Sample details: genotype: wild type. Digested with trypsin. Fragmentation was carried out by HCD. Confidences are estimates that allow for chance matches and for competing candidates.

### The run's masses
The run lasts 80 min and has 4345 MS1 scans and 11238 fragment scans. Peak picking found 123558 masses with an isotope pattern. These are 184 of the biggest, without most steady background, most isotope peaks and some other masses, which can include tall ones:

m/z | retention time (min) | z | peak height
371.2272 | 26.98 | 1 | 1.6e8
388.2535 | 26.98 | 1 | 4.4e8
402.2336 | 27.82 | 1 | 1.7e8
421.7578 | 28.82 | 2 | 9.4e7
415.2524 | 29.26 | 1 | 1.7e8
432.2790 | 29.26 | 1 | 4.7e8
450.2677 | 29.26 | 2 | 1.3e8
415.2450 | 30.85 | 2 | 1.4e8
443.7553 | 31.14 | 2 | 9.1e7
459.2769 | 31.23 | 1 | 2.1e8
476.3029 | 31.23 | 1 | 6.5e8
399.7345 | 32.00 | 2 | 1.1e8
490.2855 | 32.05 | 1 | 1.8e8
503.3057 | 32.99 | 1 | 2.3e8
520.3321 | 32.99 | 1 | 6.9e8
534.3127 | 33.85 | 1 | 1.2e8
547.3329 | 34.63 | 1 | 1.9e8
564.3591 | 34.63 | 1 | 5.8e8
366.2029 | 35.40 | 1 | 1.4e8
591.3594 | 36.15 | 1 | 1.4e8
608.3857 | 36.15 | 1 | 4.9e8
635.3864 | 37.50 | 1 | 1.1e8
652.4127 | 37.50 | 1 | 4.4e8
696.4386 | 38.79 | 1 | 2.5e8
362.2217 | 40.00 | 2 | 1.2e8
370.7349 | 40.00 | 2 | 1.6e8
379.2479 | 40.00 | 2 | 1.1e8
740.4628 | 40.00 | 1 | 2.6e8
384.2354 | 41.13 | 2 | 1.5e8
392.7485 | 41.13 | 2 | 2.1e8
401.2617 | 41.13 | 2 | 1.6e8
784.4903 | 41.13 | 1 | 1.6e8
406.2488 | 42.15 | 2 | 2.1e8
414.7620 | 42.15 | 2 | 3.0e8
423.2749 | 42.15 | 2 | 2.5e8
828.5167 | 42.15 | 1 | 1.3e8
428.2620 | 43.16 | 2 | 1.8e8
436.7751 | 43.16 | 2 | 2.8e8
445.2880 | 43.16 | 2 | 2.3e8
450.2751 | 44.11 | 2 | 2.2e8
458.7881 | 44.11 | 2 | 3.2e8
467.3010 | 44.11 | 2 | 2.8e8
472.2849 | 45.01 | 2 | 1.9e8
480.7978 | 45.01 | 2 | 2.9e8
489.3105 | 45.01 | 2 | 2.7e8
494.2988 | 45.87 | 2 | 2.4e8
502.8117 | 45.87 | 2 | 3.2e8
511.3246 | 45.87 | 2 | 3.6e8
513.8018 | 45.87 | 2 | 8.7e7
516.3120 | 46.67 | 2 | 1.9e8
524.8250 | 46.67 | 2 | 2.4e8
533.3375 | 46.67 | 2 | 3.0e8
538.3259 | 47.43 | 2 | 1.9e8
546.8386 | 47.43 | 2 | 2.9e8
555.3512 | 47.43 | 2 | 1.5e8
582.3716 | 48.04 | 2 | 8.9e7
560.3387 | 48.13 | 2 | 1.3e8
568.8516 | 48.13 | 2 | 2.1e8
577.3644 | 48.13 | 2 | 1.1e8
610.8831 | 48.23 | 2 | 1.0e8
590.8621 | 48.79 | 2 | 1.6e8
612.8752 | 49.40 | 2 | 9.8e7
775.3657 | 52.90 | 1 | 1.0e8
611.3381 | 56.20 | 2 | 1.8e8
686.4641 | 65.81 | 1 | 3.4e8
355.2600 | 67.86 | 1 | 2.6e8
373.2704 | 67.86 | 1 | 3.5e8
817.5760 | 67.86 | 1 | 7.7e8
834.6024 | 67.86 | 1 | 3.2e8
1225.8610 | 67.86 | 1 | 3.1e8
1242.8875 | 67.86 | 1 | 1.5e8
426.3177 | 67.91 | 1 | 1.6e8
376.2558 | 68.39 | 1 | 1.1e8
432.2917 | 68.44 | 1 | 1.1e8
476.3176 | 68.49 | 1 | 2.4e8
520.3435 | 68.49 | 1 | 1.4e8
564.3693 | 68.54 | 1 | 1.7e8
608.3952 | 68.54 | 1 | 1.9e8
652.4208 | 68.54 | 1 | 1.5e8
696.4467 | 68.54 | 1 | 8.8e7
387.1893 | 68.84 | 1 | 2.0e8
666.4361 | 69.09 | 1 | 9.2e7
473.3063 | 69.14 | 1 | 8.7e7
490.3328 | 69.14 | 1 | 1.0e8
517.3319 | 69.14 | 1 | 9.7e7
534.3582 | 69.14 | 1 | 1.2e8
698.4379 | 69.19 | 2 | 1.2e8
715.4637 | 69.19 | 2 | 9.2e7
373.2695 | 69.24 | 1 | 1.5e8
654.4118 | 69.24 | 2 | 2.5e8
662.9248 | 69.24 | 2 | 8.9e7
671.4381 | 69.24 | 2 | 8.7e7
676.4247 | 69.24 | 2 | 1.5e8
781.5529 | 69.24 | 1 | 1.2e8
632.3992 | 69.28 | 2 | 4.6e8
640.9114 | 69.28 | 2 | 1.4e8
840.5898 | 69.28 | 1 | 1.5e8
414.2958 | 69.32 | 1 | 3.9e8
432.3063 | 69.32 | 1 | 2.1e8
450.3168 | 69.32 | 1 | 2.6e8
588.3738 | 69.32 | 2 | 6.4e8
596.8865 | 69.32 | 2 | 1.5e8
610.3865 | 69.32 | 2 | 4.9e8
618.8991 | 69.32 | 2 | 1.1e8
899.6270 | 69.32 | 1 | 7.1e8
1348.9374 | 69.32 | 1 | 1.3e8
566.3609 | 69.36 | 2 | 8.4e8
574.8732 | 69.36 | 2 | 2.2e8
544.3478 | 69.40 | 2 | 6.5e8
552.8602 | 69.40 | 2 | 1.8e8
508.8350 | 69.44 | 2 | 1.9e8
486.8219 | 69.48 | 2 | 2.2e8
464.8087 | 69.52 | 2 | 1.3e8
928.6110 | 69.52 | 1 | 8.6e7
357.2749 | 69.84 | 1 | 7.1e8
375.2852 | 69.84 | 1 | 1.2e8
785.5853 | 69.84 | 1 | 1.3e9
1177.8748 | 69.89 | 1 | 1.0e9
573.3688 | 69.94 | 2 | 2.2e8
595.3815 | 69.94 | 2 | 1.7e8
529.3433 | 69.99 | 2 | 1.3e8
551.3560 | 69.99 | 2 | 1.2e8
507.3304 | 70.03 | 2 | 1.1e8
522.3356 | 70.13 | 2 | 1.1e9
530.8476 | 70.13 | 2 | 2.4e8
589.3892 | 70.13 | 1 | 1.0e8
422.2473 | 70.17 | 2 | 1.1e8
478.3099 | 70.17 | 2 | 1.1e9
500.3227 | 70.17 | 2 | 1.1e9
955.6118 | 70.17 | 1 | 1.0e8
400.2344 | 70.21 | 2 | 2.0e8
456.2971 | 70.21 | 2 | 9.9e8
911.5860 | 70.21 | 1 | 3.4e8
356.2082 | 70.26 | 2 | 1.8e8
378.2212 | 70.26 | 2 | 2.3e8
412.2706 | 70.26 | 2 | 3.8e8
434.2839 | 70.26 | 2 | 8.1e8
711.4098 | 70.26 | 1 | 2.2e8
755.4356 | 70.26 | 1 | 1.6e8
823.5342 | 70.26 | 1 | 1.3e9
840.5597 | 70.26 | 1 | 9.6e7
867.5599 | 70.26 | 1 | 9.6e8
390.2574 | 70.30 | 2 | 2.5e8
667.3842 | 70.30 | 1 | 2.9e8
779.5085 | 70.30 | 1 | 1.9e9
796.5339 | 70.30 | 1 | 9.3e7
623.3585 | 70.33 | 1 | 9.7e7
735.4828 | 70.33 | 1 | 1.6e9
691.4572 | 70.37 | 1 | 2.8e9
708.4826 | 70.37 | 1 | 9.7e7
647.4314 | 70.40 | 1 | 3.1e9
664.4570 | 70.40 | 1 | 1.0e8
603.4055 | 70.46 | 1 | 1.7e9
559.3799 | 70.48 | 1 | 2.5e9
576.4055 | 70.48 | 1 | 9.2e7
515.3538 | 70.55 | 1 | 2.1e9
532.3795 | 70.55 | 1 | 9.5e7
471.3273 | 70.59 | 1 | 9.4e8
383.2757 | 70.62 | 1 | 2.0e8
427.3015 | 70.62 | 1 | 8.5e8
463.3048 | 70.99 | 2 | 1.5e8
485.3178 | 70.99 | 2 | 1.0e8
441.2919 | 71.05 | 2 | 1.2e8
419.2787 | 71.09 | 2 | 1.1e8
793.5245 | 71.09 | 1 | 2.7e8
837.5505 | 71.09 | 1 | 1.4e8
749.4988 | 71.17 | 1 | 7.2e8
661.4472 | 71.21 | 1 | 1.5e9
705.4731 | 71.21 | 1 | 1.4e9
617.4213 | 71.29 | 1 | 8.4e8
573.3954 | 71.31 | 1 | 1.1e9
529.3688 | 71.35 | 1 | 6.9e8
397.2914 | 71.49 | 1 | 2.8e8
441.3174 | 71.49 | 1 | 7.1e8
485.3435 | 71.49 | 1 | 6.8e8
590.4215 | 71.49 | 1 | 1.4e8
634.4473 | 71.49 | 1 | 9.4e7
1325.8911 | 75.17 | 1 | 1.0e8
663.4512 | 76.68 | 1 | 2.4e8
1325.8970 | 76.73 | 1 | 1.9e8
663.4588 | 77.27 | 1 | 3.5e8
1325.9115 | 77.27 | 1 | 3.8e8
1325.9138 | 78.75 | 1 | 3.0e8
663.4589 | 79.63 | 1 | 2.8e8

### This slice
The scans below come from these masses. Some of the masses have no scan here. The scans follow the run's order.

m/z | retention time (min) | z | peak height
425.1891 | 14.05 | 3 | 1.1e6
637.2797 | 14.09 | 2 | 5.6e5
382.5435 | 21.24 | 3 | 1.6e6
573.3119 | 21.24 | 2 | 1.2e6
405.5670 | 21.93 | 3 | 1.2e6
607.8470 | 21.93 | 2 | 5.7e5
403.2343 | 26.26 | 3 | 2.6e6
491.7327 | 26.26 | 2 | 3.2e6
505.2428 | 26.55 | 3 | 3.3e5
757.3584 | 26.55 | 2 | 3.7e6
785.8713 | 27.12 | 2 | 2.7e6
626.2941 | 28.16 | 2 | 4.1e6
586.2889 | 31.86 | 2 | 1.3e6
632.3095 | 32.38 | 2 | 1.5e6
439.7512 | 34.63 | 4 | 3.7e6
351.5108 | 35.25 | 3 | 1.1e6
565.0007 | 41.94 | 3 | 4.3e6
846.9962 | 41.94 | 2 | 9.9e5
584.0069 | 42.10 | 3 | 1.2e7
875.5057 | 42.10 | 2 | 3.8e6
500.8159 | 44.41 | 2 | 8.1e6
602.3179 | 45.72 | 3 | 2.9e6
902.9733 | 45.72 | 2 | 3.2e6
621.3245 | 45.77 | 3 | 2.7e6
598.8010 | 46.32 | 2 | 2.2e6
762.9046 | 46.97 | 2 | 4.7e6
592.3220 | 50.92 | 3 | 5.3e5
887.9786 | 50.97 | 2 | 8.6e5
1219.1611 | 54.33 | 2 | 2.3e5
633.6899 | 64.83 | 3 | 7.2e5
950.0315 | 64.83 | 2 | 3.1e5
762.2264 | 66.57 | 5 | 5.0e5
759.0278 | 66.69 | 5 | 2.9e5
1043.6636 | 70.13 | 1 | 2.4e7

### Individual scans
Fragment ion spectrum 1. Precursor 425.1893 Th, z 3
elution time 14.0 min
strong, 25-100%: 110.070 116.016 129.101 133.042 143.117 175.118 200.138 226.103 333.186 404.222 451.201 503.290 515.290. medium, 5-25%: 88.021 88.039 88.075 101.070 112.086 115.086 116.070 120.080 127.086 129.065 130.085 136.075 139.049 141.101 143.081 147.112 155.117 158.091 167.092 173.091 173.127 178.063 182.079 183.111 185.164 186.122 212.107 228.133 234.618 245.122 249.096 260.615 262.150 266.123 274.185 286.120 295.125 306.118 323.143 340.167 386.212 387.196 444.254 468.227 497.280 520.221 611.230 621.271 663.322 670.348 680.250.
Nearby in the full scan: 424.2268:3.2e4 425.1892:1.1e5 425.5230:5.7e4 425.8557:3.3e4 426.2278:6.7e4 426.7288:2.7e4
Matched peaks: 175.118 y1 +R | 262.150 y2 +S | 333.186 y3 +A | 404.222 y4 +A | 503.290 y5 +V | 663.322 y6 +C[Carbamidomethyl] | 266.123 b2 +HQ | 323.143 b3 +G | 451.201 b4 +Q | 226.103 b4++ | 611.230 b5 +C[Carbamidomethyl] | 306.118 b5++ | 158.091 y1-NH3 | 245.122 y2-NH3 | 386.212 y4-H2O | 387.196 y4-NH3 | 249.096 b2-NH3 | 101.070 Imm-Q | 110.070 Imm-H | 112.086 Imm-R-NH3 | 133.042 Imm-C(cam)
Proposed sequence: HQGQC[Carbamidomethyl]C[Carbamidomethyl]VAASR [99%]

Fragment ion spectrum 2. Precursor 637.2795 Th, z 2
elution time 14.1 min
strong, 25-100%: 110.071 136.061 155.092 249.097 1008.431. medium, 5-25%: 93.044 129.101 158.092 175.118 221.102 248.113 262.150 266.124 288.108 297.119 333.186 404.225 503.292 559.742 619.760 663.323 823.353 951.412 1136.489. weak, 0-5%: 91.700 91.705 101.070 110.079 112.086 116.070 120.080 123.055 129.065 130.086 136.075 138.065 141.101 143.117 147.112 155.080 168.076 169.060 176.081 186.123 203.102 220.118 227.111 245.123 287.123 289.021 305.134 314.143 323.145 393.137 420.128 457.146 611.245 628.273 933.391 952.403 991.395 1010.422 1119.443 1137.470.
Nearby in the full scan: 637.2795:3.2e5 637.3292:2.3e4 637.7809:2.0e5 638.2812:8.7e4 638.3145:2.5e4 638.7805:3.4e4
Same neutral mass as scan 1, at another charge and at about the same time. The peaks in common include that scan's b2, b3, y1, y2, y3, y4, y5 and y6.
Matched peaks: 175.118 y1 +R | 262.150 y2 +S | 333.186 y3 +A | 404.225 y4 +A | 503.292 y5 +V | 663.323 y6 +C[Carbamidomethyl] | 823.353 y7 +C[Carbamidomethyl] | 951.412 y8 +Q | 1008.431 y9 +G | 1136.489 y10 +Q | 266.124 b2 +HQ | 323.145 b3 +G | 158.092 y1-NH3 | 245.123 y2-NH3 | 559.742 y10-H2O++ | 248.113 b2-H2O | 249.097 b2-NH3 | 305.134 b3-H2O | 297.119 b5-H2O++ | 628.273 parent-H2O++ | 314.143 int QGQ | 101.070 Imm-Q | 110.071 Imm-H | 112.086 Imm-R-NH3
Proposed sequence: HQGQC[Carbamidomethyl]C[Carbamidomethyl]VAASR [99%]

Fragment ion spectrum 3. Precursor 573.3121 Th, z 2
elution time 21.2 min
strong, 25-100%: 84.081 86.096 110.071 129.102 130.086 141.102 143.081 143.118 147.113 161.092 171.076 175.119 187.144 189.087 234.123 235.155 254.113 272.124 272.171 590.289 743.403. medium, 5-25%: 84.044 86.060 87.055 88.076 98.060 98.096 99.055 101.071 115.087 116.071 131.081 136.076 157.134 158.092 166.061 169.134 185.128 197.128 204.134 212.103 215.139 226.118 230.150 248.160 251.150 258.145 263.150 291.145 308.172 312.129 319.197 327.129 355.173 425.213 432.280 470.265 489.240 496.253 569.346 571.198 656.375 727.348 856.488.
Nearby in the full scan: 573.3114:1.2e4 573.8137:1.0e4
Matched peaks: 147.113 y1 +K | 248.160 y2 +T | 319.197 y3 +A | 432.280 y4 +L | 569.346 y5 +H | 656.375 y6 +S | 743.403 y7 +S | 856.488 y8 +I | 189.087 b2 +TS | 129.102 y1-H2O | 130.086 y1-NH3 | 230.150 y2-H2O | 470.265 y9-H2O++ | 171.076 b2-H2O | 272.124 b3-H2O | 161.092 a2 | 312.129 int SSH | 425.213 int ISSH | 84.081 Imm-K-NH3 | 86.096 Imm-L/I | 110.071 Imm-H
Proposed sequence: TSTISSHLATK [99%]

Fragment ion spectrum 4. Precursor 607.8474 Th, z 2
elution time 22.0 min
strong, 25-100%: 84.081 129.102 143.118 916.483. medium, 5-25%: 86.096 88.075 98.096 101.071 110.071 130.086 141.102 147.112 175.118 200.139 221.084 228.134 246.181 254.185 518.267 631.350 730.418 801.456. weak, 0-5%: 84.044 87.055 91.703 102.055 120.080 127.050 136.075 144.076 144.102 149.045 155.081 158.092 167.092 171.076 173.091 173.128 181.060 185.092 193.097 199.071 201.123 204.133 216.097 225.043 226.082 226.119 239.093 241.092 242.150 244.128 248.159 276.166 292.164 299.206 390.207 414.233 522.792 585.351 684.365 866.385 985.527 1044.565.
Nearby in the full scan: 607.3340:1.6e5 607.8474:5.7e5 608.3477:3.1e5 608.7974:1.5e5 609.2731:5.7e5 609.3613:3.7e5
Matched peaks: 175.118 y1 +R | 276.166 y2 +T | 390.207 y3 +N | 518.267 y4 +Q | 631.350 y5 +I | 730.418 y6 +V | 801.456 y7 +A | 916.483 y8 +D | 522.792 y9++ +K | 299.206 b2 +[Carbamidomethyl]-LK | 414.233 b3 +D | 158.092 y1-NH3 | 143.118 a1 | 84.044 Imm-Q-NH3 | 84.081 Imm-K-NH3 | 86.096 Imm-L/I | 87.055 Imm-N | 101.071 Imm-Q
Proposed sequence: [Carbamidomethyl]-LKDAVIQNTR [90%]

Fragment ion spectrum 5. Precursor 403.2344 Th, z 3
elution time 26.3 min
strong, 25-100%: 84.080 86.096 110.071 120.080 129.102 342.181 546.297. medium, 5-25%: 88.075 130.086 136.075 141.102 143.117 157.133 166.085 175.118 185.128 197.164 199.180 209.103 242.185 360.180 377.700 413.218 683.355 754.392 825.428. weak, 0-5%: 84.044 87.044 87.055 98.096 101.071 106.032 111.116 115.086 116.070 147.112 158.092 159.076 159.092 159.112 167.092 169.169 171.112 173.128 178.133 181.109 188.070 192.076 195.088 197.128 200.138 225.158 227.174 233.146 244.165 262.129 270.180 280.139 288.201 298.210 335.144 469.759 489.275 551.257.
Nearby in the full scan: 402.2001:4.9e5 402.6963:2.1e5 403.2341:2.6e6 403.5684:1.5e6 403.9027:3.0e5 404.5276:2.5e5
Matched peaks: 175.118 y1 +R | 288.201 y2 +L | 489.275 y4 +NS | 546.297 y5 +G | 683.355 y6 +H | 342.181 y6++ | 754.392 y7 +A | 377.700 y7++ | 825.428 y8 +A | 413.218 y8++ | 469.759 y9++ +I | 270.180 b2 +[Carbamidomethyl]-VL | 158.092 y1-NH3 | 129.102 a1 | 242.185 a2 | 157.133 int IA-CO | 167.092 int HG-CO | 181.109 int AH-CO | 185.128 int IA | 195.088 int HG | 199.180 int LI-CO | 209.103 int AH | 227.174 int LI | 280.139 int AAH | 298.210 int LIA | 86.096 Imm-L/I | 87.055 Imm-N | 110.071 Imm-H
Proposed sequence: [Carbamidomethyl]-VLIAAHGNSLR [70%] / none of these [30%]

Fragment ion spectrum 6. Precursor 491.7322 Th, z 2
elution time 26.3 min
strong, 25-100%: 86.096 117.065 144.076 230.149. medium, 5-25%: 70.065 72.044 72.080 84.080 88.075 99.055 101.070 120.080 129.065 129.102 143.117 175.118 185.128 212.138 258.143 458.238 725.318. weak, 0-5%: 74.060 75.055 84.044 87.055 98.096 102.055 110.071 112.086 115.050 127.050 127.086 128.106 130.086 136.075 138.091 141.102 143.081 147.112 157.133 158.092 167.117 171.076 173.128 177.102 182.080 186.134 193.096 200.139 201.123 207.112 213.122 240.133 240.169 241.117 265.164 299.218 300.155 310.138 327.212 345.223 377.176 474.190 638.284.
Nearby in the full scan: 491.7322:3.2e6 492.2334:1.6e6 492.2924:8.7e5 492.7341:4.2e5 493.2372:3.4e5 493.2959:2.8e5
Matched peaks: 175.118 y1 +R | 377.176 y3 +SD | 638.284 y5 +FN | 725.318 y6 +S | 258.143 b2 +[Carbamidomethyl]-SL | 158.092 y1-NH3 | 474.190 y4-NH3 | 240.133 b2-H2O | 117.065 a1 | 230.149 a2 | 173.128 int LS-CO | 201.123 int LS | 86.096 Imm-L/I | 87.055 Imm-N | 112.086 Imm-R-NH3 | 120.080 Imm-F
Proposed sequence: [Carbamidomethyl]-SLSFNSDR [50%] / none of these [50%]

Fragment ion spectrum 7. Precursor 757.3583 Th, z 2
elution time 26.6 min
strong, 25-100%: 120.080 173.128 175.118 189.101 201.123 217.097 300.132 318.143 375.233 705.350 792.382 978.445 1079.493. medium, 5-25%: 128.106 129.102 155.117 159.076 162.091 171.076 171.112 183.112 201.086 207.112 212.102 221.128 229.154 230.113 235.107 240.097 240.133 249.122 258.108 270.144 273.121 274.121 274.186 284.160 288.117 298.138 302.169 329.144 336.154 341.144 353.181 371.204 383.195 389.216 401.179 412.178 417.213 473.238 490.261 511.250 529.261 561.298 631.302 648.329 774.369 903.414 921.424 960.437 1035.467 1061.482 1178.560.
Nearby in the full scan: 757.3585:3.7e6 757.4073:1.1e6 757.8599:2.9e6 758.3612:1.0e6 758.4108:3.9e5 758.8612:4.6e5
Matched peaks: 175.118 y1 +R | 274.186 y2 +V | 375.233 y3 +T | 490.261 y4 +D | 561.298 y5 +A | 648.329 y6 +S | 705.350 y7 +G | 353.181 y7++ | 792.382 y8 +S | 921.424 y9 +E | 978.445 y10 +G | 1079.493 y11 +T | 1178.560 y12 +V | 235.107 b2 +FS | 336.154 b3 +T | 473.238 y4-NH3 | 631.302 y6-NH3 | 774.369 y8-H2O | 903.414 y9-H2O | 960.437 y10-H2O | 1061.482 y11-H2O | 217.097 b2-H2O | 318.143 b3-H2O | 417.213 b4-H2O | 207.112 a2 | 159.076 int TG | 173.128 int TV-CO | 183.112 int TV-H2O | 201.123 int TV | 284.160 int TVT-H2O | 288.117 int TGE | 302.169 int TVT | 120.080 Imm-F
Proposed sequence: FSTVTGESGSADTVR [99%]

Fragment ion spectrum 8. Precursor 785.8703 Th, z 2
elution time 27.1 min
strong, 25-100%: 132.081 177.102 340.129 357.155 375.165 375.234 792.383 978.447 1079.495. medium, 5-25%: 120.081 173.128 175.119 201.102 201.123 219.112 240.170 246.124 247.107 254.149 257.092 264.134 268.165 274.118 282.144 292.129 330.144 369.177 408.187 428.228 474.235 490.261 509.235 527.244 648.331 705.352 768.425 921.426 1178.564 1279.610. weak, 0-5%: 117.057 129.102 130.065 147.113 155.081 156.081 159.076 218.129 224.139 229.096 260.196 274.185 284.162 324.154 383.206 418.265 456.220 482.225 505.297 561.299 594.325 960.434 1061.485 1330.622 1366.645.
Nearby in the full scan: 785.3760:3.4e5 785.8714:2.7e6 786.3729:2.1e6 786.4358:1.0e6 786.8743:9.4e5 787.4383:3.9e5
Matched peaks: -
Proposed sequence: no peptide assigned

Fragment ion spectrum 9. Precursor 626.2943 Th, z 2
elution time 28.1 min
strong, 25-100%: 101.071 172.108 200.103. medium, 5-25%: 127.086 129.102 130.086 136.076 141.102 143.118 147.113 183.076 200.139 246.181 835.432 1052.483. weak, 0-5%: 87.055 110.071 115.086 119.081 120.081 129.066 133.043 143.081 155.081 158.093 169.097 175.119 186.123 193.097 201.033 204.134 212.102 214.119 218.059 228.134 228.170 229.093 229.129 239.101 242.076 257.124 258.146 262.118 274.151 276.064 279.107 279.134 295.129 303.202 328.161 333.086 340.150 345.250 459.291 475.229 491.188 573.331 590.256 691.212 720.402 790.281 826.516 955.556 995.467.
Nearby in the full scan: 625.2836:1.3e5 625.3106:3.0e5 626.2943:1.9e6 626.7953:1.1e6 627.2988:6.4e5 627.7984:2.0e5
Matched peaks: 147.113 y1 +K | 246.181 y2 +V | 345.250 y3 +V | 459.291 y4 +N | 573.331 y5 +N | 720.402 y6 +F | 835.432 y7 +D | 995.467 y8 +C[Carbamidomethyl] | 1052.483 y9 +G | 129.066 b1 +[Carbamidomethyl]-A | 200.103 b2 +A | 257.124 b3 +G | 129.102 y1-H2O | 130.086 y1-NH3 | 228.170 y2-H2O | 101.071 a1 | 172.108 a2 | 229.129 a3 | 186.123 int NV-CO | 214.119 int NV | 218.059 int GC[Carbamidomethyl] | 229.093 int NN | 262.118 int FN | 276.064 int C[Carbamidomethyl]D | 328.161 int NNV | 333.086 int GC[Carbamidomethyl]D | 475.229 int FNNV | 491.188 int DFNN | 87.055 Imm-N | 120.081 Imm-F | 133.043 Imm-C(cam)
Proposed sequence: [Carbamidomethyl]-AAGC[Carbamidomethyl]DFNNVVK [85%] / none of these [15%]

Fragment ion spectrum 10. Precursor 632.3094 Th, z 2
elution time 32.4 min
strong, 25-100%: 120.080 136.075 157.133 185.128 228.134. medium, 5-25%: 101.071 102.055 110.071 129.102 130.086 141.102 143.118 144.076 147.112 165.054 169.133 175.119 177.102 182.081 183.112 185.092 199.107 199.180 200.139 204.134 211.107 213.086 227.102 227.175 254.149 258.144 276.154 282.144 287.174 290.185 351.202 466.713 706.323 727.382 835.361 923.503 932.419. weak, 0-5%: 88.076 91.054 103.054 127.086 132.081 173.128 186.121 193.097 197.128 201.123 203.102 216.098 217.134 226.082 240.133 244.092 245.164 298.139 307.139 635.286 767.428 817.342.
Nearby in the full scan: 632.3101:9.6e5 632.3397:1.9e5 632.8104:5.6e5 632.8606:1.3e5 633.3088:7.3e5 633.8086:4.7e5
Matched peaks: 147.112 y1 +K | 276.154 y2 +E | 635.286 y5 +TEE | 706.323 y6 +A | 835.361 y7 +E | 932.419 y8 +P | 466.713 y8++ | 185.128 b2 +LA | 129.102 y1-H2O | 130.086 y1-NH3 | 258.144 y2-H2O | 157.133 a2 | 298.139 int PEA | 102.055 Imm-E | 120.080 Imm-F
Proposed sequence: LAFPEATEEEK [99%]

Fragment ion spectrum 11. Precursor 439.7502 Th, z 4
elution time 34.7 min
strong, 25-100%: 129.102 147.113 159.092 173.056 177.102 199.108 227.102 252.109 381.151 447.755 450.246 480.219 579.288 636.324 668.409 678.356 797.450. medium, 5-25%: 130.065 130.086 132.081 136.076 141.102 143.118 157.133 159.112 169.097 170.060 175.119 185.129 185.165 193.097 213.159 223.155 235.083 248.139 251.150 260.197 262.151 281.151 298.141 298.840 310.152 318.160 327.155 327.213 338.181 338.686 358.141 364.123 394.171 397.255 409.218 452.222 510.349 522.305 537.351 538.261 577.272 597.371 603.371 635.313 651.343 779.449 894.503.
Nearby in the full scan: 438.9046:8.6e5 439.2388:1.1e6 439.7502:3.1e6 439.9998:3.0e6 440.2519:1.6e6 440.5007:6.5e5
Matched peaks: 147.113 y1 +K | 260.197 y2 +I | 397.255 y3 +H | 597.371 y5 +SI | 668.409 y6 +A | 797.450 y7 +E | 894.503 y8 +P | 447.755 y8++ | 298.840 y8+++ | 252.109 b2 +[Carbamidomethyl]-GH | 381.151 b3 +E | 480.219 b4 +V | 579.288 b5 +V | 678.356 b6 +V | 129.102 y1-H2O | 130.086 y1-NH3 | 452.222 a4 | 141.102 int AP-CO | 157.133 int IA-CO | 169.097 int AP | 185.129 int IA | 185.165 int VI-CO | 199.108 int PE-CO | 213.159 int VI | 223.155 int IH-CO | 227.102 int PE | 251.150 int IH | 298.141 int APE | 338.181 int SIH | 409.218 int ASIH | 635.313 int PEASIH
Proposed sequence: [Carbamidomethyl]-GHEVVVIAPEASIHIK [70%] / none of these [30%]

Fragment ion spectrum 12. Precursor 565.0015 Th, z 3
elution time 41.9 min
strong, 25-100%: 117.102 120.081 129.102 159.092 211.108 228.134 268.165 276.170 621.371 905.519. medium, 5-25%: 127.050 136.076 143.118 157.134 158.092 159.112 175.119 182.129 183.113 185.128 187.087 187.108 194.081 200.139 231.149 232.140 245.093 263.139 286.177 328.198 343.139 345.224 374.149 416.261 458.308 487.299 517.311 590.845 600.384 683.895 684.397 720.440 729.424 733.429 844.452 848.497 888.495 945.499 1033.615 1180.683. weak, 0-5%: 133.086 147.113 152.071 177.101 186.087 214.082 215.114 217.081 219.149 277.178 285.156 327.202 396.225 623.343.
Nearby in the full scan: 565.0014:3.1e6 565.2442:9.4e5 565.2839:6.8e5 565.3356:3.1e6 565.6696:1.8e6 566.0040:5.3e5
Matched peaks: 175.119 y1 +R | 232.140 y2 +G | 345.224 y3 +L | 458.308 y4 +I | 621.371 y5 +Y | 720.440 y6 +V | 848.497 y7 +Q | 905.519 y8 +G | 1033.615 y9 +K | 517.311 y9++ | 1180.683 y10 +F | 590.845 y10++ | 683.895 y12++ +SV | 733.429 y13++ +V | 228.134 b2 +VQ | 327.202 b3 +V | 158.092 y1-NH3 | 215.114 y2-NH3 | 328.198 y3-NH3 | 888.495 y8-NH3 | 211.108 b2-NH3 | 396.225 b4-H2O | 200.139 a2 | 159.112 int VS-CO | 186.087 int GQ | 187.108 int VS | 263.139 int VY | 268.165 int VSV-H2O | 276.170 int FK | 285.156 int GQV | 286.177 int VSV | 120.081 Imm-F | 136.076 Imm-Y | 684.397 y12++ isotope
Proposed sequence: VQVSVFKGQVYILGR [99%]

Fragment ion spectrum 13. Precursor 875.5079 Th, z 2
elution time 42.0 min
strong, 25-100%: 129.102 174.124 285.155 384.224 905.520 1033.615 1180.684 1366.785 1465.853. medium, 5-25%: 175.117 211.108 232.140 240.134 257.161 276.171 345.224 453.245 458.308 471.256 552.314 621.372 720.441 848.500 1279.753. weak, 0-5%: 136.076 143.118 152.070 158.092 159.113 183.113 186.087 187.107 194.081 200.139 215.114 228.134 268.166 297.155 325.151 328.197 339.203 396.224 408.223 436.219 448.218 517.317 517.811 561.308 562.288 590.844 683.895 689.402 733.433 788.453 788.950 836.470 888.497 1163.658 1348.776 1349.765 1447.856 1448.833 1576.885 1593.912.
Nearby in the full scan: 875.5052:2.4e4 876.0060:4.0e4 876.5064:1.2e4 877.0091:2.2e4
Against scan 12, this peptide measures about 57.02 Da heavier. Shared peaks include that scan's y6, y7, y8, y9, y10, y10++, y12++ and y13++. Moved by the same mass: scan 12's b2 to 285.155, b3 to 384.224.
Matched peaks: 175.117 y1 +R | 232.140 y2 +G | 345.224 y3 +L | 458.308 y4 +I | 621.372 y5 +Y | 720.441 y6 +V | 848.500 y7 +Q | 905.520 y8 +G | 1033.615 y9 +K | 1180.684 y10 +F | 590.844 y10++ | 1279.753 y11 +V | 1366.785 y12 +S | 683.895 y12++ | 1465.853 y13 +V | 733.433 y13++ | 1593.912 y14 +Q | 285.155 b2 +[Carbamidomethyl]-VQ | 384.224 b3 +V | 471.256 b4 +S | 788.453 b14++ | 158.092 y1-NH3 | 215.114 y2-NH3 | 328.197 y3-NH3 | 888.497 y8-NH3 | 1163.658 y10-NH3 | 1348.776 y12-H2O | 1349.765 y12-NH3 | 1448.833 y13-NH3 | 1576.885 y14-NH3 | 788.950 y14-NH3++ | 453.245 b4-H2O | 552.314 b5-H2O | 129.102 a1 | 257.161 a2 | 159.113 int VS-CO | 186.087 int GQ | 187.107 int VS | 200.139 int QV-CO | 228.134 int QV | 276.171 int FK | 448.218 int GQVY | 136.076 Imm-Y
Proposed sequence: [Carbamidomethyl]-VQVSVFKGQVYILGR [90%]

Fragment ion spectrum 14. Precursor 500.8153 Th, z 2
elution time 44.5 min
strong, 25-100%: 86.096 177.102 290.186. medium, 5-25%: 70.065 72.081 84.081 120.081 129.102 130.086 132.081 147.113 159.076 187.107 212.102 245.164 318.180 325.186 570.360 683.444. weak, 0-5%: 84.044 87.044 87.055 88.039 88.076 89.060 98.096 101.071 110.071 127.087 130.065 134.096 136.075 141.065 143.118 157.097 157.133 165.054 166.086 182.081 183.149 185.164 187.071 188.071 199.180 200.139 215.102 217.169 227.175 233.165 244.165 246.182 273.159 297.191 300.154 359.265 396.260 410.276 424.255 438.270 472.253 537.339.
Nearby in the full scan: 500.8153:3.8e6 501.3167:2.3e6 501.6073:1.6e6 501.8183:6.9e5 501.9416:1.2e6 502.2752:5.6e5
Matched peaks: 147.113 y1 +K | 246.182 y2 +V | 359.265 y3 +I | 570.360 y5 +PN | 683.444 y6 +I | 318.180 b2 +[Carbamidomethyl]-FI | 129.102 y1-H2O | 130.086 y1-NH3 | 177.102 a1 | 290.186 a2 | 199.180 int II-CO | 212.102 int PN | 227.175 int II | 325.186 int IPN | 424.255 int PNIV | 438.270 int IIPN | 70.065 Imm-P | 72.081 Imm-V | 84.081 Imm-K-NH3 | 86.096 Imm-L/I | 87.055 Imm-N | 120.081 Imm-F
Proposed sequence: [Carbamidomethyl]-FIIPNIVK [60%] / none of these [40%]

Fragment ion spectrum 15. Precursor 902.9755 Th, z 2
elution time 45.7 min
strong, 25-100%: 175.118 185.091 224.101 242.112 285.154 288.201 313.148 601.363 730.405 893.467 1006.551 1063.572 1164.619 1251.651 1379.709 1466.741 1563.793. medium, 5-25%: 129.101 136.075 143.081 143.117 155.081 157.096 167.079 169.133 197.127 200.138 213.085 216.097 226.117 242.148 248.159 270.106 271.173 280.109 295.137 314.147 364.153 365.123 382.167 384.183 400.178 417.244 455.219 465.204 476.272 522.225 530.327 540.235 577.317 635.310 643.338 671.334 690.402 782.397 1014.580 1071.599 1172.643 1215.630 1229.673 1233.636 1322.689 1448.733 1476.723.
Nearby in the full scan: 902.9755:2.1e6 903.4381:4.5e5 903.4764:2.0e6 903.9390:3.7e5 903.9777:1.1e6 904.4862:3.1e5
Matched peaks: 175.118 y1 +R | 288.201 y2 +L | 417.244 y3 +E | 530.327 y4 +L | 601.363 y5 +A | 730.405 y6 +E | 893.467 y7 +Y | 1006.551 y8 +I | 1063.572 y9 +G | 1164.619 y10 +T | 1251.651 y11 +S | 1322.689 y12 +A | 1379.709 y13 +G | 1466.741 y14 +S | 1563.793 y15 +P | 782.397 y15++ | 143.081 b2 +AA | 242.148 b3 +V | 271.173 y2-NH3 | 1233.636 y11-H2O | 1448.733 y14-H2O | 157.096 int PS-CO | 167.079 int PS-H2O | 169.133 int VP-CO | 185.091 int PS | 197.127 int VP | 216.097 int SGA | 224.101 int PSG-H2O | 242.112 int PSG | 313.148 int PSGA | 400.178 int PSGAS | 136.075 Imm-Y
Proposed sequence: AAVPSGASTGIYEALELR [99%]

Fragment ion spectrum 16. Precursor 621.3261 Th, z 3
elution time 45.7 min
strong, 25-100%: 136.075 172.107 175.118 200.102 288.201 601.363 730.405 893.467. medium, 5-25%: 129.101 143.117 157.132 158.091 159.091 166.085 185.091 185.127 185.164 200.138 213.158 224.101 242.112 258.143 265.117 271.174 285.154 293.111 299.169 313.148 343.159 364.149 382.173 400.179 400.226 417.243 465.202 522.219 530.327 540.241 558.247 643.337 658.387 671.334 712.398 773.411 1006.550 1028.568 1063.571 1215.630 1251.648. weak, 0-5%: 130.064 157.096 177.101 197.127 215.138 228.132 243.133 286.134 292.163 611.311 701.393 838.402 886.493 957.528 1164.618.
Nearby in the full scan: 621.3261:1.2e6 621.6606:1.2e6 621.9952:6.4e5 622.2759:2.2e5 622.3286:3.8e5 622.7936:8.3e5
Relative to scan 15, the neutral mass is about 57.02 Da heavier. Recurring here: that scan's y4, y5, y6, y7, y8, y9, y10 and y11. Shifted by that mass: that scan's b2 to 200.102, b3 to 299.169.
Matched peaks: 175.118 y1 +R | 288.201 y2 +L | 417.243 y3 +E | 530.327 y4 +L | 601.363 y5 +A | 730.405 y6 +E | 893.467 y7 +Y | 1006.550 y8 +I | 1063.571 y9 +G | 1164.618 y10 +T | 1251.648 y11 +S | 200.102 b2 +[Carbamidomethyl]-AA | 299.169 b3 +V | 611.311 b7 | 158.091 y1-NH3 | 712.398 y6-H2O | 838.402 b10-H2O | 172.107 a2 | 271.174 a3 | 157.096 int PS-CO | 157.132 int AL-CO | 185.091 int PS | 185.127 int AL | 197.127 int VP | 215.138 int LE-CO | 224.101 int PSG-H2O | 242.112 int PSG | 243.133 int LE | 265.117 int YE-CO | 293.111 int YE | 313.148 int PSGA | 364.149 int YEA | 400.179 int PSGAS | 136.075 Imm-Y
Proposed sequence: [Carbamidomethyl]-AAVPSGASTGIYEALELR [70%] / none of these [30%]

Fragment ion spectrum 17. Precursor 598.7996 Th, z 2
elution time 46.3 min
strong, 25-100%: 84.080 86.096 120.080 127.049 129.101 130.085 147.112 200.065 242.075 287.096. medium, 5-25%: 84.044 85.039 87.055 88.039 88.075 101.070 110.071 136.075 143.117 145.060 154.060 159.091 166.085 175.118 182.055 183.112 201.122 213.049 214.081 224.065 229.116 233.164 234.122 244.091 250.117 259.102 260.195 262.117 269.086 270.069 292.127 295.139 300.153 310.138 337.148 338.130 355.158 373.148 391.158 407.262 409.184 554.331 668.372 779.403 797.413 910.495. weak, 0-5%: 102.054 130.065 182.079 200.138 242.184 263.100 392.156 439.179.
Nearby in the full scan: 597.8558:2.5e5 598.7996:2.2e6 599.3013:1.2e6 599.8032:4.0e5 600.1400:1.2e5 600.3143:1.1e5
Matched peaks: 147.112 y1 +K | 260.195 y2 +I | 407.262 y3 +F | 554.331 y4 +F | 668.372 y5 +N | 797.413 y6 +E | 910.495 y7 +L | 287.096 b2 +[Carbamidomethyl]-DN | 129.101 y1-H2O | 130.085 y1-NH3 | 242.184 y2-H2O | 779.403 y6-H2O | 269.086 b2-H2O | 270.069 b2-NH3 | 145.060 a1 | 259.102 a2 | 373.148 int ENF-H2O | 391.158 int ENF | 409.184 int NFF | 84.044 Imm-E-H2O | 84.080 Imm-K-NH3 | 86.096 Imm-L/I | 87.055 Imm-N | 88.039 Imm-D | 102.054 Imm-E | 120.080 Imm-F
Proposed sequence: [Carbamidomethyl]-DNLENFFIK [65%] / D[Carbamidomethyl]NLENFFIK [5%] / none of these [30%]

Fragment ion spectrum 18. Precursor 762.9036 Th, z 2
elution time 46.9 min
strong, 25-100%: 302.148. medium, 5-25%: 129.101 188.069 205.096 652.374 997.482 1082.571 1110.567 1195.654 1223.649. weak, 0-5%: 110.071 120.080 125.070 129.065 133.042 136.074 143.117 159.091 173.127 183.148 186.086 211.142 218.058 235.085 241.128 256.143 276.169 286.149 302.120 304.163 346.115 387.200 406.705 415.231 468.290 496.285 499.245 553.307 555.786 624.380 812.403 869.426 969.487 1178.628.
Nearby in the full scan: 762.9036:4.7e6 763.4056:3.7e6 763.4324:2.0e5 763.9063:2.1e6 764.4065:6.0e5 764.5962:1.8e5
Matched peaks: 205.096 y1 +W | 302.148 y2 +P | 415.231 y3 +I | 286.149 b2 +RE | 496.285 b4 +PI | 553.307 b5 +G | 652.374 b6 +V | 812.403 b7 +C[Carbamidomethyl] | 406.705 b7++ | 869.426 b8 +G | 997.482 b9 +Q | 499.245 b9++ | 1110.567 b10 +I | 555.786 b10++ | 1223.649 b11 +I | 468.290 a4 | 624.380 a6 | 969.487 a9 | 1082.571 a10 | 1195.654 a11 | 183.148 int PI-CO | 186.086 int GQ | 211.142 int PI | 218.058 int C[Carbamidomethyl]G | 346.115 int C[Carbamidomethyl]GQ | 133.042 Imm-C(cam) | 159.091 Imm-W
Proposed sequence: REPIGVC[Carbamidomethyl]GQIIPW [99%]

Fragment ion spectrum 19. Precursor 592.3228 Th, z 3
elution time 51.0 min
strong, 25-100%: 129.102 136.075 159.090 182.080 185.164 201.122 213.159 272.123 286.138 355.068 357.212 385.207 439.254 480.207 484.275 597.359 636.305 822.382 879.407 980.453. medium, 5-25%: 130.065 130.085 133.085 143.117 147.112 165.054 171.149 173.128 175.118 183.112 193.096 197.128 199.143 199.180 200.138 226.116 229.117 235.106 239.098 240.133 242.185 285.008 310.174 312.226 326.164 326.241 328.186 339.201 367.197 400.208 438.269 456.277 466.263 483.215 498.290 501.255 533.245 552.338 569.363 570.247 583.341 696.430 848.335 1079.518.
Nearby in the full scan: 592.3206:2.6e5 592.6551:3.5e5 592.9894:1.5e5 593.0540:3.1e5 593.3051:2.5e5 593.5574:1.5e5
Matched peaks: 182.080 y1 +Y | 239.098 y2 +G | 480.207 y5 +PGS | 636.305 y6 +R | 822.382 y7 +W | 879.407 y8 +G | 980.453 y9 +T | 1079.518 y10 +V | 272.123 b3 +VGD | 385.207 b4 +L | 484.275 b5 +V | 597.359 b6 +I | 696.430 b7 +V | 367.197 b4-H2O | 466.263 b5-H2O | 129.102 a2 | 357.212 a4 | 456.277 a5 | 569.363 a6 | 171.149 int VV-CO | 173.128 int VT-CO | 183.112 int VT-H2O | 185.164 int LV-CO | 199.143 int VV | 201.122 int VT | 213.159 int LV | 229.117 int DL | 286.138 int GDL | 312.226 int VIV | 326.241 int LVI | 328.186 int DLV | 400.208 int GWR | 501.255 int TGWR | 136.075 Imm-Y | 159.090 Imm-W
Proposed sequence: VGDLVIVVTGWRPGSGY [99%]

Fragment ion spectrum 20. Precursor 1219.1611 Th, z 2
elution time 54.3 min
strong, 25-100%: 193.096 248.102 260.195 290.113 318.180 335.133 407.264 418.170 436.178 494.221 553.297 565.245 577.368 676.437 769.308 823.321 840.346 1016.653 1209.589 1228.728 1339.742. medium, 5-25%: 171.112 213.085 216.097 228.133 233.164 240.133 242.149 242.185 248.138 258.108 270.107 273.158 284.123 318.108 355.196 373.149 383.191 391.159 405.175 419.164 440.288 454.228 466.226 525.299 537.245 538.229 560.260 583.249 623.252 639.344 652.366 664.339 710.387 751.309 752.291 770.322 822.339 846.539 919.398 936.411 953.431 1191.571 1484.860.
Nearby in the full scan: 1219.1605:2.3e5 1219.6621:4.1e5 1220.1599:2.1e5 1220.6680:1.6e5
Matched peaks: 260.195 y2 +LK | 407.264 y3 +F | 577.368 y5 +GI | 676.437 y6 +V | 846.539 y8 +AV | 1016.653 y10 +GI | 1228.728 y12 +PD | 1484.860 y14 +KQ | 335.133 b2 +[Carbamidomethyl]-YN | 436.178 b3 +T | 583.249 b4 +F | 769.308 b6 +GE | 840.346 b7 +A | 953.431 b8 +L | 1209.589 b10 +KQ | 242.185 y2-H2O | 1339.742 y13-NH3 | 318.108 b2-NH3 | 418.170 b3-H2O | 565.245 b4-H2O | 623.252 b5-NH3 | 751.309 b6-H2O | 752.291 b6-NH3 | 822.339 b7-H2O | 823.321 b7-NH3 | 936.411 b8-NH3 | 1191.571 b10-H2O | 193.096 a1 | 171.112 int GI | 213.085 int PD | 216.097 int NT | 242.149 int GIA | 258.108 int GEA | 270.107 int PDG | 318.180 int GIF | 383.191 int PDGI | 405.175 int FGEA | 454.228 int PDGIA | 553.297 int PDGIAV
Proposed sequence: [Carbamidomethyl]-YNTFGEALKQPDGIAVVGIFLK [65%] / none of these [35%]

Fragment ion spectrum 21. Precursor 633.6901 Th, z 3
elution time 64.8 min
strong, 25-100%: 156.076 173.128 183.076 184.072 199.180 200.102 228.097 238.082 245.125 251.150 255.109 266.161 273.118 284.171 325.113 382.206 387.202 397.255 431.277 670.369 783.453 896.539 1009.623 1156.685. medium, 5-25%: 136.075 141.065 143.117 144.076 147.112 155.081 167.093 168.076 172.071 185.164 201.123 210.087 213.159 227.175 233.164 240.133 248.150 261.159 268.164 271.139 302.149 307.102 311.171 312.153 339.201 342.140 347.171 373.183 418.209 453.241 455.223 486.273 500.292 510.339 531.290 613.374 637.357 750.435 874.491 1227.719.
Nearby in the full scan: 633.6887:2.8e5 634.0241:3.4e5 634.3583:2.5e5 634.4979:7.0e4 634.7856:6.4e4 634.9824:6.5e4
Matched peaks: 147.112 y1 +K | 284.171 y2 +H | 397.255 y3 +L | 510.339 y4 +L | 670.369 y5 +C[Carbamidomethyl] | 783.453 y6 +L | 896.539 y7 +L | 1009.623 y8 +L | 1156.685 y9 +F | 1227.719 y10 +A | 172.071 b1 +[Carbamidomethyl]-N | 273.118 b2 +T | 266.161 y2-H2O | 255.109 b2-H2O | 342.140 b3-H2O | 455.223 b4-H2O | 144.076 a1 | 245.125 a2 | 200.102 int AGA | 271.139 int AGAA | 347.171 int GAAF | 387.202 int LLC[Carbamidomethyl] | 500.292 int LLLC[Carbamidomethyl]
Proposed sequence: [Carbamidomethyl]-NTSLAGAAFLLLC[Carbamidomethyl]LLHK [90%]

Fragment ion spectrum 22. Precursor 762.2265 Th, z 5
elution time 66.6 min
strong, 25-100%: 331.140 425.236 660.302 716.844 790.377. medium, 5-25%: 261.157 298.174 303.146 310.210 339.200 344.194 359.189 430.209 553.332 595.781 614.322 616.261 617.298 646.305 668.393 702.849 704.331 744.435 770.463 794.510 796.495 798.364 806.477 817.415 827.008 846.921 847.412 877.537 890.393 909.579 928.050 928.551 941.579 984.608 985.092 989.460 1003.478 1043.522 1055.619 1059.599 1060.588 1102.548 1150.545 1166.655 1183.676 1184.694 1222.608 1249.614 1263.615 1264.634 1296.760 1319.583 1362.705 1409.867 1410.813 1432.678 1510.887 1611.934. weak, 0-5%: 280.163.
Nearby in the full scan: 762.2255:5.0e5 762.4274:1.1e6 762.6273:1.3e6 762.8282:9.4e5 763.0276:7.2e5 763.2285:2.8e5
Matched peaks: 359.189 y3 +DPK | 668.393 y6 +PLV | 796.495 y7 +K | 909.579 y8 +L | 770.463 y13++ | 827.008 y14++ +I | 928.050 y16++ +TT | 331.140 b2 +[Carbamidomethyl]-IC[Carbamidomethyl] | 430.209 b3 +V | 1043.522 b9 | 595.781 b10++ +M[Oxidation] | 1319.583 b11 +E | 660.302 b11++ | 1432.678 b12 +L | 716.844 b12++ | 790.377 b13++ +F | 846.921 b14++ +L | 553.332 y5-H2O | 303.146 a2 | 261.157 int LF | 310.210 int PLV | 425.236 int PLVD | 928.551 y16++ isotope
Proposed sequence: [Carbamidomethyl]-IC[Carbamidomethyl]VGESLARM[Oxidation]ELFLFLTTILQNFKLKPLVDPK [90%]

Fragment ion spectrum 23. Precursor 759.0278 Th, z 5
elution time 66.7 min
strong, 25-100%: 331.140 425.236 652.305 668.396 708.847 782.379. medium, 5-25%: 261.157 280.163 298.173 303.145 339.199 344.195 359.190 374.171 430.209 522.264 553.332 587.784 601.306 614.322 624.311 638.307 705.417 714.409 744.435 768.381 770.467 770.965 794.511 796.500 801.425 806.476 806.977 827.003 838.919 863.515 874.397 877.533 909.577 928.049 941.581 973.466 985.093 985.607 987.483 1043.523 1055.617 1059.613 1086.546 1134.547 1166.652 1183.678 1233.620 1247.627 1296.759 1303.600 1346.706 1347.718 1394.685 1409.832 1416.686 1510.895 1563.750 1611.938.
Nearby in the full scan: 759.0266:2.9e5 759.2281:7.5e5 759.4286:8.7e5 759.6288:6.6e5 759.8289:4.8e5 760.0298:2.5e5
Relative to scan 22, the neutral mass is about 15.99 Da lighter. The peaks in common include scan 22's b3, b9, y3, y6, y8, y13++, y14++ and y16++. Moved by the same mass, divided by the ion's charge: that scan's b10++ to 587.784, b11 to 1303.600, b11++ to 652.305, b12 to 1416.686, b12++ to 708.847.
Matched peaks: 359.190 y3 +DPK | 668.396 y6 +PLV | 909.577 y8 +LK | 770.467 y13++ | 827.003 y14++ +I | 877.533 y15++ +T | 928.049 y16++ +T | 331.140 b2 +[Carbamidomethyl]-IC[Carbamidomethyl] | 430.209 b3 +V | 1043.523 b9 | 522.264 b9++ | 587.784 b10++ +M | 1303.600 b11 +E | 652.305 b11++ | 1416.686 b12 +L | 708.847 b12++ | 1563.750 b13 +F | 782.379 b13++ | 838.919 b14++ +L | 553.332 y5-H2O | 303.145 a2 | 261.157 int LF | 374.171 int MEL | 425.236 int PLVD | 770.965 y13++ isotope
Proposed sequence: [Carbamidomethyl]-IC[Carbamidomethyl]VGESLARMELFLFLTTILQNFKLKPLVDPK [85%] / none of these [15%]

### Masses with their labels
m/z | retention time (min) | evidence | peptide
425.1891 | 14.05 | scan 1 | HQGQC[Carbamidomethyl]C[Carbamidomethyl]VAASR
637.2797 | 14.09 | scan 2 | HQGQC[Carbamidomethyl]C[Carbamidomethyl]VAASR
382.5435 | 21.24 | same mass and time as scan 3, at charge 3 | TSTISSHLATK
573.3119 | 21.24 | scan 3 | TSTISSHLATK
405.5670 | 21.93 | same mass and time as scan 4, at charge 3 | [Carbamidomethyl]-LKDAVIQNTR
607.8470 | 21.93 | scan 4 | [Carbamidomethyl]-LKDAVIQNTR
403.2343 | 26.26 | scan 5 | [Carbamidomethyl]-VLIAAHGNSLR (uncertain)
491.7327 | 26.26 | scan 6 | [Carbamidomethyl]-SLSFNSDR (uncertain)
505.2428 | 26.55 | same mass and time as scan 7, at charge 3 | FSTVTGESGSADTVR
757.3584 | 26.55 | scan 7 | FSTVTGESGSADTVR
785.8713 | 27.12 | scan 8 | unknown
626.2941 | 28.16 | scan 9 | [Carbamidomethyl]-AAGC[Carbamidomethyl]DFNNVVK
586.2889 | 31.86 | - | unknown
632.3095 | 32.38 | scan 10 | LAFPEATEEEK
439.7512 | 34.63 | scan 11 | [Carbamidomethyl]-GHEVVVIAPEASIHIK (uncertain)
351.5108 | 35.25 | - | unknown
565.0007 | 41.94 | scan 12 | VQVSVFKGQVYILGR
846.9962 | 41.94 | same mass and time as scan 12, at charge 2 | VQVSVFKGQVYILGR
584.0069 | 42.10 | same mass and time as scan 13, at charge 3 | [Carbamidomethyl]-VQVSVFKGQVYILGR
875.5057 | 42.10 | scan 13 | [Carbamidomethyl]-VQVSVFKGQVYILGR
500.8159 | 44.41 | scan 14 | [Carbamidomethyl]-FIIPNIVK (uncertain)
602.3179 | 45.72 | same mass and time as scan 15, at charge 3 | AAVPSGASTGIYEALELR
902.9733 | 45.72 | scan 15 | AAVPSGASTGIYEALELR
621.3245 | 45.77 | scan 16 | [Carbamidomethyl]-AAVPSGASTGIYEALELR (uncertain)
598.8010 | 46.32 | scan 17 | [Carbamidomethyl]-DNLENFFIK (uncertain)
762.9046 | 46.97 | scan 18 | REPIGVC[Carbamidomethyl]GQIIPW
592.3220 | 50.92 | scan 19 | VGDLVIVVTGWRPGSGY
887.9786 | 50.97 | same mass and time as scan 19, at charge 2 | VGDLVIVVTGWRPGSGY
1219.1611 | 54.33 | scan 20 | [Carbamidomethyl]-YNTFGEALKQPDGIAVVGIFLK (uncertain)
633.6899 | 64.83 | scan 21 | [Carbamidomethyl]-NTSLAGAAFLLLC[Carbamidomethyl]LLHK
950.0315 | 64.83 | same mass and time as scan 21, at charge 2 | [Carbamidomethyl]-NTSLAGAAFLLLC[Carbamidomethyl]LLHK
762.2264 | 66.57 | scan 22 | [Carbamidomethyl]-IC[Carbamidomethyl]VGESLARM[Oxidation]ELFLFLTTILQNFKLKPLVDPK
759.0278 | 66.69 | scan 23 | [Carbamidomethyl]-IC[Carbamidomethyl]VGESLARMELFLFLTTILQNFKLKPLVDPK
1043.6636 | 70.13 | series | likely a PEG-type polymer or detergent, in a series with steps of C2H4O